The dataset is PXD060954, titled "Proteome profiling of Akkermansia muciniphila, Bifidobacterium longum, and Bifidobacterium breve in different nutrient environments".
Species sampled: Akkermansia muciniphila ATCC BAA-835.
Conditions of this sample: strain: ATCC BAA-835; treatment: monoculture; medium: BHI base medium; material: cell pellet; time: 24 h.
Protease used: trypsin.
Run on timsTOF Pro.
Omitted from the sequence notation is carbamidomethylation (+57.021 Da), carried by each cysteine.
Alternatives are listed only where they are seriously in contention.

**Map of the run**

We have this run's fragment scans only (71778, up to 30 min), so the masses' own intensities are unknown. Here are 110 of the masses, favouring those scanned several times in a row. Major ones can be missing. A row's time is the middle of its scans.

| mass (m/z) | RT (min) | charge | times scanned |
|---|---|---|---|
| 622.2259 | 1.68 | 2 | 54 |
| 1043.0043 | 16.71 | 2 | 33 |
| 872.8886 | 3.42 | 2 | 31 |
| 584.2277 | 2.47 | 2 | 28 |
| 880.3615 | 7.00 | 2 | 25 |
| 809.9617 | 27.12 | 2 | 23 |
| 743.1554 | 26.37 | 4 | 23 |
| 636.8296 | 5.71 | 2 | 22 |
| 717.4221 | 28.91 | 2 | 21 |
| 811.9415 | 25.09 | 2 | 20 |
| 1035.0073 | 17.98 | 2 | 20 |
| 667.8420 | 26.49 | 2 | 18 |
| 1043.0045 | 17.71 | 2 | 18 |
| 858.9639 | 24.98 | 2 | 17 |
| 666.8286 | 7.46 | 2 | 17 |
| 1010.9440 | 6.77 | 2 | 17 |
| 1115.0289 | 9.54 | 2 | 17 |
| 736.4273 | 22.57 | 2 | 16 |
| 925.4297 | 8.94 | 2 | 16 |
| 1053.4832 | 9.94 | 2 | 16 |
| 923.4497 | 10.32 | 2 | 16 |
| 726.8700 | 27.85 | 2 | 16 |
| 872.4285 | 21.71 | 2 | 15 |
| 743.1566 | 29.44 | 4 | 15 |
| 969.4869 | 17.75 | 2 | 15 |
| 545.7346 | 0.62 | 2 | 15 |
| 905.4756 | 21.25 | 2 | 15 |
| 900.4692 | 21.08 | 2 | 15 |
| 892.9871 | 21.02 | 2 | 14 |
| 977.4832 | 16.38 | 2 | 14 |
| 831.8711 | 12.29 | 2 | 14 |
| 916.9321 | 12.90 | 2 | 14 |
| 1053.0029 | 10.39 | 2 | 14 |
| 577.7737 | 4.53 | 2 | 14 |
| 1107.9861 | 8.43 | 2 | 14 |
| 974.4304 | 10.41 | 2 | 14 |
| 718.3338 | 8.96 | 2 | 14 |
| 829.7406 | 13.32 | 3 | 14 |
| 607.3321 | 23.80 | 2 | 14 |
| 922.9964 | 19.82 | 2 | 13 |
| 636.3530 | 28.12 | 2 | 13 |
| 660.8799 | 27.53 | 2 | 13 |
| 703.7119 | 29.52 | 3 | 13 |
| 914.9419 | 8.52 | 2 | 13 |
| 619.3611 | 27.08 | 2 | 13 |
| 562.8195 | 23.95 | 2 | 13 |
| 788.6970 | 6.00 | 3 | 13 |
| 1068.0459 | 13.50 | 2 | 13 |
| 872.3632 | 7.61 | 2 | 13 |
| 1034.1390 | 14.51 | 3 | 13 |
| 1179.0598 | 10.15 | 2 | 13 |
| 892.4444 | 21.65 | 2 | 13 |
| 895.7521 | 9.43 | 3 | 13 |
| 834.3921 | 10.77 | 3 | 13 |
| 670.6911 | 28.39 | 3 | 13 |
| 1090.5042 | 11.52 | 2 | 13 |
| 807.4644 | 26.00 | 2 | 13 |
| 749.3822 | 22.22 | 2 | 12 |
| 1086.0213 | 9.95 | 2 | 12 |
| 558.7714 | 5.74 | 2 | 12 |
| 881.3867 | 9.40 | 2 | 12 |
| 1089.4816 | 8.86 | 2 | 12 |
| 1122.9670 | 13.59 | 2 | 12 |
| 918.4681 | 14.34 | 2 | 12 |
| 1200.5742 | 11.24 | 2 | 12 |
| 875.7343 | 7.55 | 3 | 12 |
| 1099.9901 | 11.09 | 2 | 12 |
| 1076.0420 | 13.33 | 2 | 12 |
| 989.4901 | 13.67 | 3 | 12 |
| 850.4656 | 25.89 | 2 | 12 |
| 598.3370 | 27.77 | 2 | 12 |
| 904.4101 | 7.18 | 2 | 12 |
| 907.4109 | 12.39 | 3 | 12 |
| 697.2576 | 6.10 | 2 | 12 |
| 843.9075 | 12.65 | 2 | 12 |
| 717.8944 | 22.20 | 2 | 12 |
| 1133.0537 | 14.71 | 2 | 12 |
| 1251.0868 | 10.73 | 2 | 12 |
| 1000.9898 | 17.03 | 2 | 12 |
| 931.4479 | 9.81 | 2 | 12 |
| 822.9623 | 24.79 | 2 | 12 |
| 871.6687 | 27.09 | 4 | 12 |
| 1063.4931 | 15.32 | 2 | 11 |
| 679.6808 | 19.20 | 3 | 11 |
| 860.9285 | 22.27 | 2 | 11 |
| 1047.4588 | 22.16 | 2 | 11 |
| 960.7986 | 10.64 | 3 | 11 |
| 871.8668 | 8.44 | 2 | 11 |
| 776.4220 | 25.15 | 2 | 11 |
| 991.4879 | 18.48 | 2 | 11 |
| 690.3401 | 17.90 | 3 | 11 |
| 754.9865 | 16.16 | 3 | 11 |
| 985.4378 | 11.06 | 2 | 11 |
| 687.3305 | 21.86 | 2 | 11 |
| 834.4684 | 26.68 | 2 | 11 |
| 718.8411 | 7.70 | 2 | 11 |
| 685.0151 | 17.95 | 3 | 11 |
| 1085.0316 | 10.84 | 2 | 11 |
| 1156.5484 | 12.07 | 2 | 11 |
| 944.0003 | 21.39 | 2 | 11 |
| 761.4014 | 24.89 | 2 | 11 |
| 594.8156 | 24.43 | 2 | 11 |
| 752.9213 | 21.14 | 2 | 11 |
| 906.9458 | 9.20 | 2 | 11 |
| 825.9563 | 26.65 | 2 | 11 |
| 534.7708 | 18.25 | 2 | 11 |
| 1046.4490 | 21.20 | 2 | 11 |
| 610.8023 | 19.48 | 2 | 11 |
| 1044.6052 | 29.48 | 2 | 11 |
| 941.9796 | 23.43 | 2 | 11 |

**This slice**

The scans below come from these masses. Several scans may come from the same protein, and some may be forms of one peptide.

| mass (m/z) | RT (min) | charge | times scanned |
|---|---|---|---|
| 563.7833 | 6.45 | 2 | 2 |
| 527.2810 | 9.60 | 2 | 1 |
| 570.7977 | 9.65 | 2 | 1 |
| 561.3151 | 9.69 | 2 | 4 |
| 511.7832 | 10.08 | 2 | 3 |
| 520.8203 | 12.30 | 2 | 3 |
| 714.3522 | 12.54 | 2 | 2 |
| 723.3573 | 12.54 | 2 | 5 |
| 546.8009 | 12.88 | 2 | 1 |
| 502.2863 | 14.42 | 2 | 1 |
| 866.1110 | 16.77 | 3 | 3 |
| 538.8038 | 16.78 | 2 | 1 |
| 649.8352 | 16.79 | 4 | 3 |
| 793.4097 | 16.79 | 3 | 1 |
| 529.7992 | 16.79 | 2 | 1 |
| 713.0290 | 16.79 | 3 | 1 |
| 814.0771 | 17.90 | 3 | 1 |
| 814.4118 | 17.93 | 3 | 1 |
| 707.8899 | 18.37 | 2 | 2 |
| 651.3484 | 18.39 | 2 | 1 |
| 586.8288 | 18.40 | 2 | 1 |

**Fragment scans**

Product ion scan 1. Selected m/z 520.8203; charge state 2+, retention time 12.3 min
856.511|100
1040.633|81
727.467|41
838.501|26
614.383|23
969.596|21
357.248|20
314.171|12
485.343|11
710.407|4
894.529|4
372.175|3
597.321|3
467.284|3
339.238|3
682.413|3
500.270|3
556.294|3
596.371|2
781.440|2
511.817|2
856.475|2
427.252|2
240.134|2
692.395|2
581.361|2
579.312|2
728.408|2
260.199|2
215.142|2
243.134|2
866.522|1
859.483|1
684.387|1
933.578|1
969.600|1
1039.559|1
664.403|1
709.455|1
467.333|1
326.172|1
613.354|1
Peak assignments: 260.199 [y2], 357.248 [y3], 485.343 [y4], 614.383 [y5], 727.467 [y6], 856.511 [y7], 969.600 [y8], 314.171 [b3], 427.252 [b4], 556.294 [b5], 684.387 [b6], 781.440 [b7], 894.529 [b8], 339.238 [y3-H2O], 467.333 [y4-H2O], 596.371 [y5-H2O], 709.455 [y6-H2O], 838.501 [y7-H2O], 511.817 [parent-H2O++], 1040.633 [parent], 243.134 [int IE], 372.175 [int ELE], 500.270 [int ELEK]
Best hit: AIELEKPIK (99%)

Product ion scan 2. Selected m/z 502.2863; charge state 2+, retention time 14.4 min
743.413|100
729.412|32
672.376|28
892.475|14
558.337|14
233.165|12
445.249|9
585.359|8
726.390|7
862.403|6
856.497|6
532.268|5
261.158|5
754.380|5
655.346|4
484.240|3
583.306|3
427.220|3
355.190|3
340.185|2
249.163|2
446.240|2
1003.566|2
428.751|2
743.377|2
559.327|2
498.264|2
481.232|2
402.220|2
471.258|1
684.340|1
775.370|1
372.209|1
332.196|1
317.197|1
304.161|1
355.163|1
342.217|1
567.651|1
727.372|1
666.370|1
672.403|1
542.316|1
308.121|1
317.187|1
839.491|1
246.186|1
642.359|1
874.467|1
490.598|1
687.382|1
Peak assignments: 317.197 [y3], 445.249 [y4], 558.337 [y5], 672.376 [y6], 743.413 [y7], 372.209 [y7++], 856.497 [y8], 428.751 [y8++], 261.158 [b2], 332.196 [b3], 446.240 [b4], 559.327 [b5], 687.382 [b6], 655.346 [y6-NH3], 726.390 [y7-NH3], 233.165 [a2], 1003.566 [parent]
Best hit: FIANLQAAR (99%)

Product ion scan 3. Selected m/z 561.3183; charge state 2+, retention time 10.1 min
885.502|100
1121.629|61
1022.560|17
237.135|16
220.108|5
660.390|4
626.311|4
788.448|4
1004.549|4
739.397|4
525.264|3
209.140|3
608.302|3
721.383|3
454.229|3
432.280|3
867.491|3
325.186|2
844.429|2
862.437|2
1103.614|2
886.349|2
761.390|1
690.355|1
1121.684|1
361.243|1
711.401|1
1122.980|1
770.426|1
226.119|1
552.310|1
Peak assignments: 361.243 [y3], 432.280 [y4], 660.390 [y6], 788.448 [y7], 885.502 [y8], 1022.560 [y9], 237.135 [b2], 690.355 [b6], 761.390 [b7], 862.437 [b8], 867.491 [y8-H2O], 1004.549 [y9-H2O], 844.429 [b8-H2O], 209.140 [a2], 552.310 [parent-H2O++], 1121.629 [parent], 226.119 [int PQ], 325.186 [int PQV], 454.229 [int PQVE], 525.264 [int PQVEA], 626.311 [int PQVEAT]
Best hit: VHPQVEATLK (99%)

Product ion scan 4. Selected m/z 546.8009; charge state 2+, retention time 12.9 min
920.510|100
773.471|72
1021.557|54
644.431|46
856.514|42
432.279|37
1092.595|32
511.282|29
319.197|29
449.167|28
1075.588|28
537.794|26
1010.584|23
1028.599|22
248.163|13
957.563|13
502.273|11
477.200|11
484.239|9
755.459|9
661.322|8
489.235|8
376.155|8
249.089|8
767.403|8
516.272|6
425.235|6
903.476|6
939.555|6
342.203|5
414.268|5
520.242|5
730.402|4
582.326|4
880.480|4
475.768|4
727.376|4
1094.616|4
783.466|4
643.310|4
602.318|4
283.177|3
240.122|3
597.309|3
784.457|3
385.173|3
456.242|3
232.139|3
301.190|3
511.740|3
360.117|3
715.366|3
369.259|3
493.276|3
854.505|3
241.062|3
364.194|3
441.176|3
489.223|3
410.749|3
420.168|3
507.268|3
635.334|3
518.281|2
Peak assignments: 319.197 [y3], 432.279 [y4], 644.431 [y6], 773.471 [y7], 920.510 [y8], 1021.557 [y9], 511.282 [y9++], 449.167 [b4], 661.322 [b6], 301.190 [y3-H2O], 414.268 [y4-H2O], 755.459 [y7-H2O], 856.514 [y8-CH4SO], 903.476 [y8-NH3], 957.563 [y9-CH4SO], 502.273 [y9-H2O++], 385.173 [b4-CH4SO], 484.239 [b5-CH4SO], 643.310 [b6-H2O], 537.794 [parent-H2O++], 1092.595 [parent], 249.089 [int TM[+15.9949]], 342.203 [int EVI], 376.155 [int M[+15.9949]EV], 477.200 [int TM[+15.9949]EV], 489.235 [int M[+15.9949]EVI]
Best hit: ATM[+15.9949]EVILATK (99%)

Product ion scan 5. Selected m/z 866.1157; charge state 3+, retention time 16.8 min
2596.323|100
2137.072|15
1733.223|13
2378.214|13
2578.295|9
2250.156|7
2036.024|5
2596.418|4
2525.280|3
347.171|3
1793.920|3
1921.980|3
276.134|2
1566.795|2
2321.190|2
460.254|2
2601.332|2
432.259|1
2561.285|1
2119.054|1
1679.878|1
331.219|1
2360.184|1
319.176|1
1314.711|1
Peak assignments: 331.219 [y2], 1314.711 [y12], 1566.795 [y14], 1679.878 [y15], 1793.920 [y16], 1921.980 [y17], 2036.024 [y18], 2137.072 [y19], 2250.156 [y20], 2321.190 [y21], 2378.214 [y22], 2525.280 [y23], 276.134 [b3], 347.171 [b4], 460.254 [b5], 2119.054 [y19-H2O], 2360.184 [y22-H2O], 319.176 [a4], 432.259 [a5], 2596.323 [parent]
Best hit: AFGAITNQNIHDALTAQGVEVDRR (90%)

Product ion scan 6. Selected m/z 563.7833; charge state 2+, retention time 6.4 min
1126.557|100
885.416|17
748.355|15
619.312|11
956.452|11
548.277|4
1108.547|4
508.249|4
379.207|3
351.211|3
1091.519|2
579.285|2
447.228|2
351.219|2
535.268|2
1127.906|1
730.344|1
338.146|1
Peak assignments: 447.228 [y4], 548.277 [y5], 619.312 [y6], 748.355 [y7], 885.416 [y8], 956.452 [y9], 535.268 [y10++], 379.207 [b4], 508.249 [b5], 579.285 [b6], 730.344 [y7-H2O], 351.211 [a4], 1126.557 [parent], 338.146 [int AHE]
Best hit: GLAHEATASNR (99%)

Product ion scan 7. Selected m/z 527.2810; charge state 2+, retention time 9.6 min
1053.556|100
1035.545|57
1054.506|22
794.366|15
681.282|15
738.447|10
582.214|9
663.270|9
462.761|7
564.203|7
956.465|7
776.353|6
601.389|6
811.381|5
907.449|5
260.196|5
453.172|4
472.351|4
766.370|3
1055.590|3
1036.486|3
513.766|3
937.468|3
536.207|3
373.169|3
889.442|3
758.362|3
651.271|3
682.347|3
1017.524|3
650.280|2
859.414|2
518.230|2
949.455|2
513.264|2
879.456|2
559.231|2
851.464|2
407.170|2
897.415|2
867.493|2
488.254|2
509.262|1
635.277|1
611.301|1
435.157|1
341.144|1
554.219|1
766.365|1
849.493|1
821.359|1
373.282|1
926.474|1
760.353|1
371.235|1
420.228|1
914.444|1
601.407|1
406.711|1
Peak assignments: 260.196 [y2], 373.282 [y3], 472.351 [y4], 601.389 [y5], 738.447 [y6], 867.493 [y7], 462.761 [y8++], 453.172 [b4], 582.214 [b5], 681.282 [b6], 341.144 [b6++], 794.366 [b7], 907.449 [b8], 435.157 [b4-H2O], 564.203 [b5-H2O], 663.270 [b6-H2O], 776.353 [b7-H2O], 889.442 [b8-H2O], 554.219 [a5], 766.370 [a7], 879.456 [a8], 1053.556 [parent]
Best hit: EGEHEVIIK (99%)

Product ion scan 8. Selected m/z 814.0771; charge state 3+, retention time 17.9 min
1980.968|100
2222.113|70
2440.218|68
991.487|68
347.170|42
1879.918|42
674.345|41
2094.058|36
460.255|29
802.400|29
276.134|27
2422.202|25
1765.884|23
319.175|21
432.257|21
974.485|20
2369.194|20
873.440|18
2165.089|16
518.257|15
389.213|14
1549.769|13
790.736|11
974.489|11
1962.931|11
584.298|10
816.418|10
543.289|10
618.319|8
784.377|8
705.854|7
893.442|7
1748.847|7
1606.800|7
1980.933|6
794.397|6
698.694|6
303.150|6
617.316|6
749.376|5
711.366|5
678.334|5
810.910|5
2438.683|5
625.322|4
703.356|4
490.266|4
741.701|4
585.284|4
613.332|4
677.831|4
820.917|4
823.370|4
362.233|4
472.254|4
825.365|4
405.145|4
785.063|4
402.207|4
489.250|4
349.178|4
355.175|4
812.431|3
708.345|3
Relative to scan 5, this peptide measures about 156.12 Da lighter. The peaks in common include scan 5's b3, b4 and b5. Shifted by that mass: that scan's y17 to 1765.884 (y16 here), y18 to 1879.918 (y17 here), y19 to 1980.968 (y18 here), y20 to 2094.058 (y19 here), y21 to 2165.089 (y20 here).
Peak assignments: 389.213 [y3], 518.257 [y4], 674.345 [y6], 802.400 [y7], 873.440 [y8], 974.489 [y9], 705.854 [y13++], 1765.884 [y16], 1879.918 [y17], 1980.968 [y18], 2094.058 [y19], 2165.089 [y20], 2222.113 [y21], 2369.194 [y22], 276.134 [b3], 347.170 [b4], 460.255 [b5], 584.298 [b11++], 543.289 [b6-H2O], 1549.769 [b15-H2O], 810.910 [b16-H2O++], 319.175 [a4], 432.257 [a5], 2440.218 [parent]
Best hit: AFGAITNQNIHDALTAQGVEVDR (99%)

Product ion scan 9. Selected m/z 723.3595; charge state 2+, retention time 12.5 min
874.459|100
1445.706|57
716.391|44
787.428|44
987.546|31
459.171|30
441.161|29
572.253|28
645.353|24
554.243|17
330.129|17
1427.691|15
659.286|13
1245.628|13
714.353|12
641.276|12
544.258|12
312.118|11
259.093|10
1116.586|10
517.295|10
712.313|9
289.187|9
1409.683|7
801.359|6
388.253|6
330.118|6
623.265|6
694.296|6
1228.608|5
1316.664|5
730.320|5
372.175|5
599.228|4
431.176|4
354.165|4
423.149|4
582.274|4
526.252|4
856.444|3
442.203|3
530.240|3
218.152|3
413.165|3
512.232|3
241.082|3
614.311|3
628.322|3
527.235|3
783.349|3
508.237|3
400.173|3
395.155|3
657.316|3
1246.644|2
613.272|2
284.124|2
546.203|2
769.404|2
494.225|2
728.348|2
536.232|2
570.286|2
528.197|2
Peak assignments: 218.152 [y2], 289.187 [y3], 388.253 [y4], 517.295 [y5], 645.353 [y6], 716.391 [y7], 787.428 [y8], 874.459 [y9], 987.546 [y10], 1116.586 [y11], 1245.628 [y12], 1316.664 [y13], 330.129 [b3], 459.171 [b4], 572.253 [b5], 659.286 [b6], 730.320 [b7], 801.359 [b8], 628.322 [y6-NH3], 856.444 [y9-H2O], 1228.608 [y12-NH3], 614.311 [y12-H2O++], 312.118 [b3-H2O], 441.161 [b4-H2O], 554.243 [b5-H2O], 641.276 [b6-H2O], 712.313 [b7-H2O], 783.349 [b8-H2O], 431.176 [a4], 544.258 [a5], 714.353 [parent-H2O++], 1445.706 [parent], 241.082 [int EE-H2O], 259.093 [int EE], 354.165 [int EEL-H2O], 372.175 [int EEL]
Best hit: EAEELSAAQEVAAK (99%)

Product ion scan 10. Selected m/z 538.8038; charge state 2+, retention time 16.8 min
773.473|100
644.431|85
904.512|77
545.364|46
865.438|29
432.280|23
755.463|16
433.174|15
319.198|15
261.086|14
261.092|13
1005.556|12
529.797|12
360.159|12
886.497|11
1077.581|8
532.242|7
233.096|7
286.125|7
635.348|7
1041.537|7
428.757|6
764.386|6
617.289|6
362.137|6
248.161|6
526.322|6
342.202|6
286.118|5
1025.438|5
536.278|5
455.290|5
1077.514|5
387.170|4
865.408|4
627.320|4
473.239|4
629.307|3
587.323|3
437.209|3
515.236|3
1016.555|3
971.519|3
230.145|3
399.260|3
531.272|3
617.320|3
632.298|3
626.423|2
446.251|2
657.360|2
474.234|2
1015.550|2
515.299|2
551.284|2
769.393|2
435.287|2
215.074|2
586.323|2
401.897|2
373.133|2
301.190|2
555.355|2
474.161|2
Compared with scan 4, the neutral mass is about 15.99 Da lighter. The peaks in common include that scan's y3, y4, y6 and y7. Moved by the same mass: scan 4's b4 to 433.174, y8 to 904.512, y9 to 1005.556.
Peak assignments: 248.161 [y2], 319.198 [y3], 432.280 [y4], 545.364 [y5], 644.431 [y6], 773.473 [y7], 904.512 [y8], 1005.556 [y9], 433.174 [b4], 532.242 [b5], 230.145 [y2-H2O], 301.190 [y3-H2O], 626.423 [y6-H2O], 755.463 [y7-H2O], 886.497 [y8-H2O], 286.125 [b3-H2O], 627.320 [b6-H2O], 529.797 [parent-H2O++], 233.096 [int TM], 342.202 [int EVI], 360.159 [int MEV], 362.137 [int TME], 399.260 [int ILAT], 473.239 [int MEVI]
Best hit: ATMEVILATK (99%)

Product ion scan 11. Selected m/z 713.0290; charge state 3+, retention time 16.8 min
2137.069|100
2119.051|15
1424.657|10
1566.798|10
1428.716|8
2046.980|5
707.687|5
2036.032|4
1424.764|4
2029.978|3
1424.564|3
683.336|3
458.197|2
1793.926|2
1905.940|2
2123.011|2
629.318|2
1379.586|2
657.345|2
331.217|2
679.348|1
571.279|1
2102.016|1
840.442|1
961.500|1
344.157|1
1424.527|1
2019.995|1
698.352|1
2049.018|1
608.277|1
Relative to scan 5, the neutral mass is about 459.26 Da lighter. The peaks in common include scan 5's y2, y14, y16 and y18.
Peak assignments: 331.217 [y2], 1566.798 [y14], 840.442 [y15++], 1793.926 [y16], 961.500 [y17++], 2036.032 [y18], 679.348 [y18+++], 344.157 [b3], 458.197 [b4], 571.279 [b5], 2137.069 [parent]
Best hit: TNQNIHDALTAQGVEVDRR (90%)

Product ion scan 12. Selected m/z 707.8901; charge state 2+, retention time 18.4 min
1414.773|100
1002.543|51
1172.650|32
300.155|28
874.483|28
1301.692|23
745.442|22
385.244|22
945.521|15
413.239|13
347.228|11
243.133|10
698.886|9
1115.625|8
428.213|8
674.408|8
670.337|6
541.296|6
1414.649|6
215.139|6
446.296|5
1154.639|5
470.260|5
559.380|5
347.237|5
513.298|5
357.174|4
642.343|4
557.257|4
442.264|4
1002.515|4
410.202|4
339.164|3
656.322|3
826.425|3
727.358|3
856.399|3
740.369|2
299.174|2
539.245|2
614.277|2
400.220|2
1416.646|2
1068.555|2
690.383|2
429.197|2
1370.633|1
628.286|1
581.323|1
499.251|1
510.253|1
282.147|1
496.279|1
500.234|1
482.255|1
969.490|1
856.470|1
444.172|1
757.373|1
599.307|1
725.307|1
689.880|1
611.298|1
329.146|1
Peak assignments: 347.228 [y3], 446.296 [y4], 559.380 [y5], 674.408 [y6], 745.442 [y7], 874.483 [y8], 945.521 [y9], 1002.543 [y10], 1115.625 [y11], 1172.650 [y12], 1301.692 [y13], 243.133 [b2], 300.155 [b3], 413.239 [b4], 470.260 [b5], 541.296 [b6], 670.337 [b7], 856.399 [b9], 969.490 [b10], 1068.555 [b11], 856.470 [y8-H2O], 1154.639 [y12-H2O], 642.343 [y13-H2O++], 282.147 [b3-H2O], 215.139 [a2], 385.244 [a4], 442.264 [a5], 513.298 [a6], 698.886 [parent-H2O++], 1414.773 [parent], 329.146 [int GAEA], 357.174 [int EGLG], 429.197 [int EADL]
Best hit: IEGLGAEADLVTVK (99%)

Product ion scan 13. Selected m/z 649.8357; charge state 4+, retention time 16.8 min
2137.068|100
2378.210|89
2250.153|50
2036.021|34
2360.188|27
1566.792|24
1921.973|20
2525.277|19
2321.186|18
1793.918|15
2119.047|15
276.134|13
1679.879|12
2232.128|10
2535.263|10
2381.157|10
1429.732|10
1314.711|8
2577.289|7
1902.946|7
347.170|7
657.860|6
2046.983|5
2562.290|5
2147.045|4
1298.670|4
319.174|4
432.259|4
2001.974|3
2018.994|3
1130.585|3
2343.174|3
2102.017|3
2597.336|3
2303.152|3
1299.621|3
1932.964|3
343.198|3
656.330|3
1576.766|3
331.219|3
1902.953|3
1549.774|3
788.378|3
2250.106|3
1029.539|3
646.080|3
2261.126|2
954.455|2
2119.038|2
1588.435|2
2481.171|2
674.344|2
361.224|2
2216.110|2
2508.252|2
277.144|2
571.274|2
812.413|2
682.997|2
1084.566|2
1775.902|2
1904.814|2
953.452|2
Same neutral mass as scan 5, at another charge and at about the same time. Recurring here: that scan's y16, y17, y18, y19, y20, y21, y22 and y23.
Peak assignments: 331.219 [y2], 1029.539 [y9], 1130.585 [y10], 1314.711 [y12], 657.860 [y12++], 1429.732 [y13], 1566.792 [y14], 1679.879 [y15], 1793.918 [y16], 1921.973 [y17], 2036.021 [y18], 2137.068 [y19], 2250.153 [y20], 2321.186 [y21], 2378.210 [y22], 2525.277 [y23], 276.134 [b3], 347.170 [b4], 1775.902 [y16-H2O], 2018.994 [y18-NH3], 2119.047 [y19-H2O], 2232.128 [y20-H2O], 2360.188 [y22-H2O], 2508.252 [y23-NH3], 1549.774 [b15-H2O], 319.174 [a4], 343.198 [int GAIT]
Best hit: AFGAITNQNIHDALTAQGVEVDRR (99%)

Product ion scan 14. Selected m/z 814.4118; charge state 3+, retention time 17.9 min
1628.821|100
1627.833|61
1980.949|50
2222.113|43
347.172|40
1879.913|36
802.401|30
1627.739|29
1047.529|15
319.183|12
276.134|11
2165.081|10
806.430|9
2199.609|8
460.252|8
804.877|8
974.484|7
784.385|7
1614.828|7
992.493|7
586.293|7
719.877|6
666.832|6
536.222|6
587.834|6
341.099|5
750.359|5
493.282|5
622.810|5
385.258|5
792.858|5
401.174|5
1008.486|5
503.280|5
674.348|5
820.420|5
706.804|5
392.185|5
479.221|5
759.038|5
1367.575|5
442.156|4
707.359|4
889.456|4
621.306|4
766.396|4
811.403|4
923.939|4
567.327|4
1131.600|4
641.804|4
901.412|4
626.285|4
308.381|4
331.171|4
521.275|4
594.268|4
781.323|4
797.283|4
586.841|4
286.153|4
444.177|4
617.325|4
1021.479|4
Peak assignments: 617.325 [y5], 674.348 [y6], 802.401 [y7], 974.484 [y9], 1879.913 [y17], 1980.949 [y18], 1047.529 [y19++], 2165.081 [y20], 2222.113 [y21], 276.134 [b3], 347.172 [b4], 460.252 [b5], 641.804 [b12++], 784.385 [b15++], 811.403 [b16-NH3++]
Best hit: AFGAITNQNIHDALTAQGVEVDR selected as M+1 (99%)

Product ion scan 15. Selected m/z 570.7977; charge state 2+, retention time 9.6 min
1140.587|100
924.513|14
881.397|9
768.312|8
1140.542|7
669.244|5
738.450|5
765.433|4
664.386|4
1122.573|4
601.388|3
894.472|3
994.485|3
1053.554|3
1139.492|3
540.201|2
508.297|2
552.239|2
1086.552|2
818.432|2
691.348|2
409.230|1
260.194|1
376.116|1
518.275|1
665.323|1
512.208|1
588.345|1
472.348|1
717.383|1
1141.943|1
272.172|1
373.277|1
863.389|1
Relative to scan 7, the neutral mass is about 87.03 Da heavier. Recurring here: scan 7's y2, y3, y4, y5 and y6. Shifted by that mass: scan 7's b4 to 540.201 (b5 here), b5 to 669.244 (b6 here), b6 to 768.312 (b7 here), b7 to 881.397 (b8 here), b8 to 994.485 (b9 here).
Peak assignments: 260.194 [y2], 373.277 [y3], 472.348 [y4], 601.388 [y5], 738.450 [y6], 924.513 [y8], 1053.554 [y9], 540.201 [b5], 669.244 [b6], 768.312 [b7], 881.397 [b8], 994.485 [b9], 518.275 [y9-H2O++], 863.389 [b8-H2O], 512.208 [a5], 1140.587 [parent]
Best hit: SEGEHEVIIK (99%)

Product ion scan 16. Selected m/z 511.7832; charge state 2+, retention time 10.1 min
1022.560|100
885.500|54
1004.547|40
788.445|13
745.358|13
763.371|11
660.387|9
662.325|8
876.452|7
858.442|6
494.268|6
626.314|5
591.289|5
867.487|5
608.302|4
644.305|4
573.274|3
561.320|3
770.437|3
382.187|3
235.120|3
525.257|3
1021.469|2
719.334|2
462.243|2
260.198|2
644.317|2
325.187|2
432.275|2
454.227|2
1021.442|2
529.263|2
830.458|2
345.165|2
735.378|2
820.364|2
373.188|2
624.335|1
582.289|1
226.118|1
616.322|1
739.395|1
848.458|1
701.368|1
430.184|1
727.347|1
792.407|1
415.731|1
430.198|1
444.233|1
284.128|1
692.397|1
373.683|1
Compared with scan 3, the neutral mass is about 99.07 Da lighter. The peaks in common include that scan's y4, y6, y7 and y8. Moved by the same mass: that scan's b6 to 591.289 (b5 here), b7 to 662.325 (b6 here), b8 to 763.371 (b7 here).
Peak assignments: 260.198 [y2], 432.275 [y4], 561.320 [y5], 660.387 [y6], 788.445 [y7], 885.500 [y8], 235.120 [b2], 462.243 [b4], 591.289 [b5], 662.325 [b6], 763.371 [b7], 382.187 [b7++], 876.452 [b8], 770.437 [y7-H2O], 867.487 [y8-H2O], 345.165 [b3-H2O], 444.233 [b4-H2O], 573.274 [b5-H2O], 644.317 [b6-H2O], 745.358 [b7-H2O], 373.188 [b7-H2O++], 858.442 [b8-H2O], 735.378 [a7], 848.458 [a8], 1022.560 [parent], 226.118 [int PQ], 325.187 [int PQV], 454.227 [int PQVE], 626.314 [int PQVEAT]
Best hit: HPQVEATLK (99%)

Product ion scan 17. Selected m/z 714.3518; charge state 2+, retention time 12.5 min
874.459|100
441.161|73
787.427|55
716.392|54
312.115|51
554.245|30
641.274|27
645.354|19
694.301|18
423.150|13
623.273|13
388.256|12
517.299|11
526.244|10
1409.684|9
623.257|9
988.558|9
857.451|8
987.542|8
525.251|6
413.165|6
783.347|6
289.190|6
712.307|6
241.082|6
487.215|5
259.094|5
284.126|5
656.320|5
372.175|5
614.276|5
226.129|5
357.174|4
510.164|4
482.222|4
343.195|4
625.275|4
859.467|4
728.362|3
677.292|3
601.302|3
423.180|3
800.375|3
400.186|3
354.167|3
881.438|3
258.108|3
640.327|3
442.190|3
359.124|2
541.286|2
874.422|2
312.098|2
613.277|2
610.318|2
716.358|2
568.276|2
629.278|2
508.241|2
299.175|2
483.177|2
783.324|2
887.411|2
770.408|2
Against scan 9, the neutral mass is about 18.02 Da lighter. Recurring here: scan 9's y3, y4, y5, y6, y7, y8, y9 and y10. Shifted by that mass: that scan's b3 to 312.115, b4 to 441.161, b5 to 554.245, b6 to 641.274, b7 to 712.307.
Peak assignments: 289.190 [y3], 388.256 [y4], 517.299 [y5], 645.354 [y6], 716.392 [y7], 787.427 [y8], 874.459 [y9], 987.542 [y10], 312.115 [b3], 441.161 [b4], 554.245 [b5], 641.274 [b6], 712.307 [b7], 783.347 [b8], 770.408 [y8-NH3], 423.150 [b4-H2O], 623.273 [b6-H2O], 694.301 [b7-H2O], 284.126 [a3], 413.165 [a4], 613.277 [a6], 258.108 [int QE], 343.195 [int LSAA], 354.167 [int EEL-H2O], 357.174 [int QEV], 372.175 [int EEL]
Best hit: [-18.0106]-EAEELSAAQEVAAK (75%); alternatively anything else (25%)

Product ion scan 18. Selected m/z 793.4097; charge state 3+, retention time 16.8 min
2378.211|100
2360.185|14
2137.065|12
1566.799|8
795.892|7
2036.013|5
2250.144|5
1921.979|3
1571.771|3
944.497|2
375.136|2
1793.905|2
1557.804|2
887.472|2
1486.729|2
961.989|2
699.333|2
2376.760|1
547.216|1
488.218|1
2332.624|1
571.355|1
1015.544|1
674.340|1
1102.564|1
Relative to scan 13, the neutral mass is about 218.11 Da lighter. Shared peaks include scan 13's y14, y16, y17, y18, y19 and y20.
Peak assignments: 1566.799 [y14], 1793.905 [y16], 1921.979 [y17], 2036.013 [y18], 2137.065 [y19], 2250.144 [y20], 699.333 [b7], 1102.564 [b21++], 2378.211 [parent]
Best hit: GAITNQNIHDALTAQGVEVDRR (90%)

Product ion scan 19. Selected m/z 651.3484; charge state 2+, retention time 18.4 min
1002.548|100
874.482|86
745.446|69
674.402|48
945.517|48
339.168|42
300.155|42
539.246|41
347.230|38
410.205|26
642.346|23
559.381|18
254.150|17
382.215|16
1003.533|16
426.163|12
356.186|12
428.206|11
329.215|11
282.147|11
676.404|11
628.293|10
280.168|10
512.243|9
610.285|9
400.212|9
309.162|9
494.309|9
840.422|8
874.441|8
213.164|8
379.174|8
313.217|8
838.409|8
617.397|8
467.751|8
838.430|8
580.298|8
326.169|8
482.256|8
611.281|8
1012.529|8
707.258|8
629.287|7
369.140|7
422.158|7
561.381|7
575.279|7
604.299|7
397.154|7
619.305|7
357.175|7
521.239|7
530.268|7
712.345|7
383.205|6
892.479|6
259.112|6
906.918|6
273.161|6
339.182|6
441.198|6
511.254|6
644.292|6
Against scan 12, the neutral mass is about 113.08 Da lighter. Shared peaks include that scan's y3, y5, y6, y7, y8, y9 and y10. Shifted by that mass: scan 12's b4 to 300.155 (b3 here), b5 to 357.175 (b4 here), b6 to 428.206 (b5 here).
Peak assignments: 347.230 [y3], 559.381 [y5], 674.402 [y6], 745.446 [y7], 874.482 [y8], 945.517 [y9], 1002.548 [y10], 300.155 [b3], 357.175 [b4], 428.206 [b5], 628.293 [b7], 329.215 [y3-H2O], 282.147 [b3-H2O], 339.168 [b4-H2O], 410.205 [b5-H2O], 539.246 [b6-H2O], 610.285 [b7-H2O], 838.409 [b9-H2O], 642.346 [parent-H2O++]
Best hit: EGLGAEADLVTVK (99%)

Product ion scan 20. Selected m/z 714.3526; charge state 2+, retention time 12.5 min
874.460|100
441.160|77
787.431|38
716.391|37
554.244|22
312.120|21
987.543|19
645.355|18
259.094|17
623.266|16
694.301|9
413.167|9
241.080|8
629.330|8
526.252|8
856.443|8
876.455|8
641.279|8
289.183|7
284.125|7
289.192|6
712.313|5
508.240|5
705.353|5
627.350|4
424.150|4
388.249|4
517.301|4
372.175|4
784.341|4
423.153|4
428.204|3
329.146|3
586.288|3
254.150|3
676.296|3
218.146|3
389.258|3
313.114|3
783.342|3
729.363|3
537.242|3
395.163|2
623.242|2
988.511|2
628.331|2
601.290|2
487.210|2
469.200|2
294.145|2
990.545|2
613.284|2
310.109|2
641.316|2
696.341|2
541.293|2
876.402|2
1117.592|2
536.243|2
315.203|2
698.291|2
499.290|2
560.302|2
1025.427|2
Compared with scan 9, the neutral mass is about 18.01 Da lighter. The peaks in common include scan 9's y3, y4, y5, y6, y7, y8, y9 and y10. Moved by the same mass: scan 9's b3 to 312.120, b4 to 441.160, b5 to 554.244, b6 to 641.279, b7 to 712.313.
Peak assignments: 218.146 [y2], 289.183 [y3], 388.249 [y4], 517.301 [y5], 645.355 [y6], 716.391 [y7], 787.431 [y8], 874.460 [y9], 987.543 [y10], 312.120 [b3], 441.160 [b4], 554.244 [b5], 641.279 [b6], 712.313 [b7], 783.342 [b8], 499.290 [y5-H2O], 627.350 [y6-H2O], 628.331 [y6-NH3], 856.443 [y9-H2O], 423.153 [b4-H2O], 536.243 [b5-H2O], 623.266 [b6-H2O], 694.301 [b7-H2O], 284.125 [a3], 413.167 [a4], 526.252 [a5], 613.284 [a6], 705.353 [parent-H2O++], 241.080 [int EE-H2O], 259.094 [int EE], 329.146 [int AQE], 372.175 [int EEL]
Best hit: [-18.0106]-EAEELSAAQEVAAK (75%); alternatively anything else (25%)

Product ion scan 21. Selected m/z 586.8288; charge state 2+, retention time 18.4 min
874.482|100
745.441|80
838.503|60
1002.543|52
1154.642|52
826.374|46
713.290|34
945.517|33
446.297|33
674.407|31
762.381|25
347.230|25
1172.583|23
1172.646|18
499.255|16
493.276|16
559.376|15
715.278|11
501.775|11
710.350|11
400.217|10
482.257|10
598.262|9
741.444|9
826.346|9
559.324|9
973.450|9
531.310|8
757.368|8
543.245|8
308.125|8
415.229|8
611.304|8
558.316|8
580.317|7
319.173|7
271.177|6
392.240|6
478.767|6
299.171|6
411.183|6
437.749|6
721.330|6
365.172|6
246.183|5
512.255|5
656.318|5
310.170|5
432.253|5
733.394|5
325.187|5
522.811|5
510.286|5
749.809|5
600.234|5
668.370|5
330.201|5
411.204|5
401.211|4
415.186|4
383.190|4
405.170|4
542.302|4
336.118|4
Compared with scan 19, this peptide measures about 129.04 Da lighter. Shared peaks include scan 19's y3, y5, y6, y7, y8, y9 and y10. Moved by the same mass: scan 19's b5 to 299.171 (b4 here), b7 to 499.255 (b6 here).
Peak assignments: 246.183 [y2], 347.230 [y3], 446.297 [y4], 559.376 [y5], 674.407 [y6], 745.441 [y7], 874.482 [y8], 437.749 [y8++], 945.517 [y9], 1002.543 [y10], 501.775 [y10++], 558.316 [y11++], 299.171 [b4], 499.255 [b6], 330.201 [y3-NH3], 271.177 [a4], 1172.646 [parent]
Best hit: GLGAEADLVTVK (99%)

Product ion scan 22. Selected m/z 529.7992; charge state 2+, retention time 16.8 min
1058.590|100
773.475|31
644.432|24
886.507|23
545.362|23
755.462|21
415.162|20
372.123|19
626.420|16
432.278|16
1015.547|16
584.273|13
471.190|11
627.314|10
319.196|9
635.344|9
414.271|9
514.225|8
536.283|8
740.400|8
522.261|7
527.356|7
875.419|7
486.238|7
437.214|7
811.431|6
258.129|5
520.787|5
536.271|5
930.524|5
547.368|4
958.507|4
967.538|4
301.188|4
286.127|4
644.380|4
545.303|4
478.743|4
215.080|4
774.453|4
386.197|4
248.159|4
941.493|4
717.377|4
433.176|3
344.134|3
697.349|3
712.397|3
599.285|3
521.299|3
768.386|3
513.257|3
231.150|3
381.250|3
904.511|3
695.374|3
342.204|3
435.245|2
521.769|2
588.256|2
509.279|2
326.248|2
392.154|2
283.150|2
Compared with scan 10, the neutral mass is about 18.01 Da lighter. Recurring here: scan 10's y2, y3, y4, y5, y6, y7 and y8. Moved by the same mass: scan 10's b4 to 415.162, b5 to 514.225.
Peak assignments: 248.159 [y2], 319.196 [y3], 432.278 [y4], 545.362 [y5], 644.432 [y6], 773.475 [y7], 904.511 [y8], 415.162 [b4], 514.225 [b5], 627.314 [b6], 740.400 [b7], 811.431 [b8], 301.188 [y3-H2O], 414.271 [y4-H2O], 527.356 [y5-H2O], 626.420 [y6-H2O], 755.462 [y7-H2O], 886.507 [y8-H2O], 258.129 [a3], 486.238 [a5], 712.397 [a7], 520.787 [parent-H2O++], 1058.590 [parent]
Best hit: AT[-18.0106]MEVILATK (75%); alternatively ATME[-18.0106]VILATK (10%); alternatively anything else (15%)
Localization is not certain.

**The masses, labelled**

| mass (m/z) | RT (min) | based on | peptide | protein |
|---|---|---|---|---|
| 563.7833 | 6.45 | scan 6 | GLAHEATASNR | rplI |
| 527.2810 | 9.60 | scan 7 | EGEHEVIIK | rplI |
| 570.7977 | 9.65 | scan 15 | SEGEHEVIIK | rplI |
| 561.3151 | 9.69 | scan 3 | VHPQVEATLK | rplI |
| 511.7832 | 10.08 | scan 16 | HPQVEATLK | rplI |
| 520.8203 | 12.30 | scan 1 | AIELEKPIK | rplI |
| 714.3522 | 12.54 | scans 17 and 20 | [-18.0106]-EAEELSAAQEVAAK (uncertain) | rplI, if the peptide is right |
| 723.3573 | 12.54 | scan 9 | EAEELSAAQEVAAK | rplI |
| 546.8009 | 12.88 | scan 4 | ATM[+15.9949]EVILATK | rplI |
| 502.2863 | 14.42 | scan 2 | FIANLQAAR | rplI |
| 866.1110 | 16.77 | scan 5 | AFGAITNQNIHDALTAQGVEVDRR | rplI |
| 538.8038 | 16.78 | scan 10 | ATMEVILATK | rplI |
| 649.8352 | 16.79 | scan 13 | AFGAITNQNIHDALTAQGVEVDRR | rplI |
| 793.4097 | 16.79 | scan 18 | GAITNQNIHDALTAQGVEVDRR | rplI |
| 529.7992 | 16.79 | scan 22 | AT[-18.0106]MEVILATK (site uncertain) | rplI |
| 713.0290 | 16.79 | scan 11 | TNQNIHDALTAQGVEVDRR | rplI |
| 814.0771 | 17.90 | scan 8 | AFGAITNQNIHDALTAQGVEVDR | rplI |
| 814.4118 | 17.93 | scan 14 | AFGAITNQNIHDALTAQGVEVDR selected as M+1 | rplI |
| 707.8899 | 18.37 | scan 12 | IEGLGAEADLVTVK | rplI |
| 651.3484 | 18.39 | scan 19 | EGLGAEADLVTVK | rplI |
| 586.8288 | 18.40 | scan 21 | GLGAEADLVTVK | rplI |

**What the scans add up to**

- Scans 1, 2, 3, 4, 5, 6, 7, 8, 9, 10, 11, 12, 13, 14, 15, 16, 18, 19, 21 and 22: 16 peptides of Large ribosomal subunit protein bL9 (rplI, B2URE5). These scans cover residues 2-25, 37-47, 49-57, 61-74 and 92-144 of its 151 residues. Scans 17 and 20 may belong here too.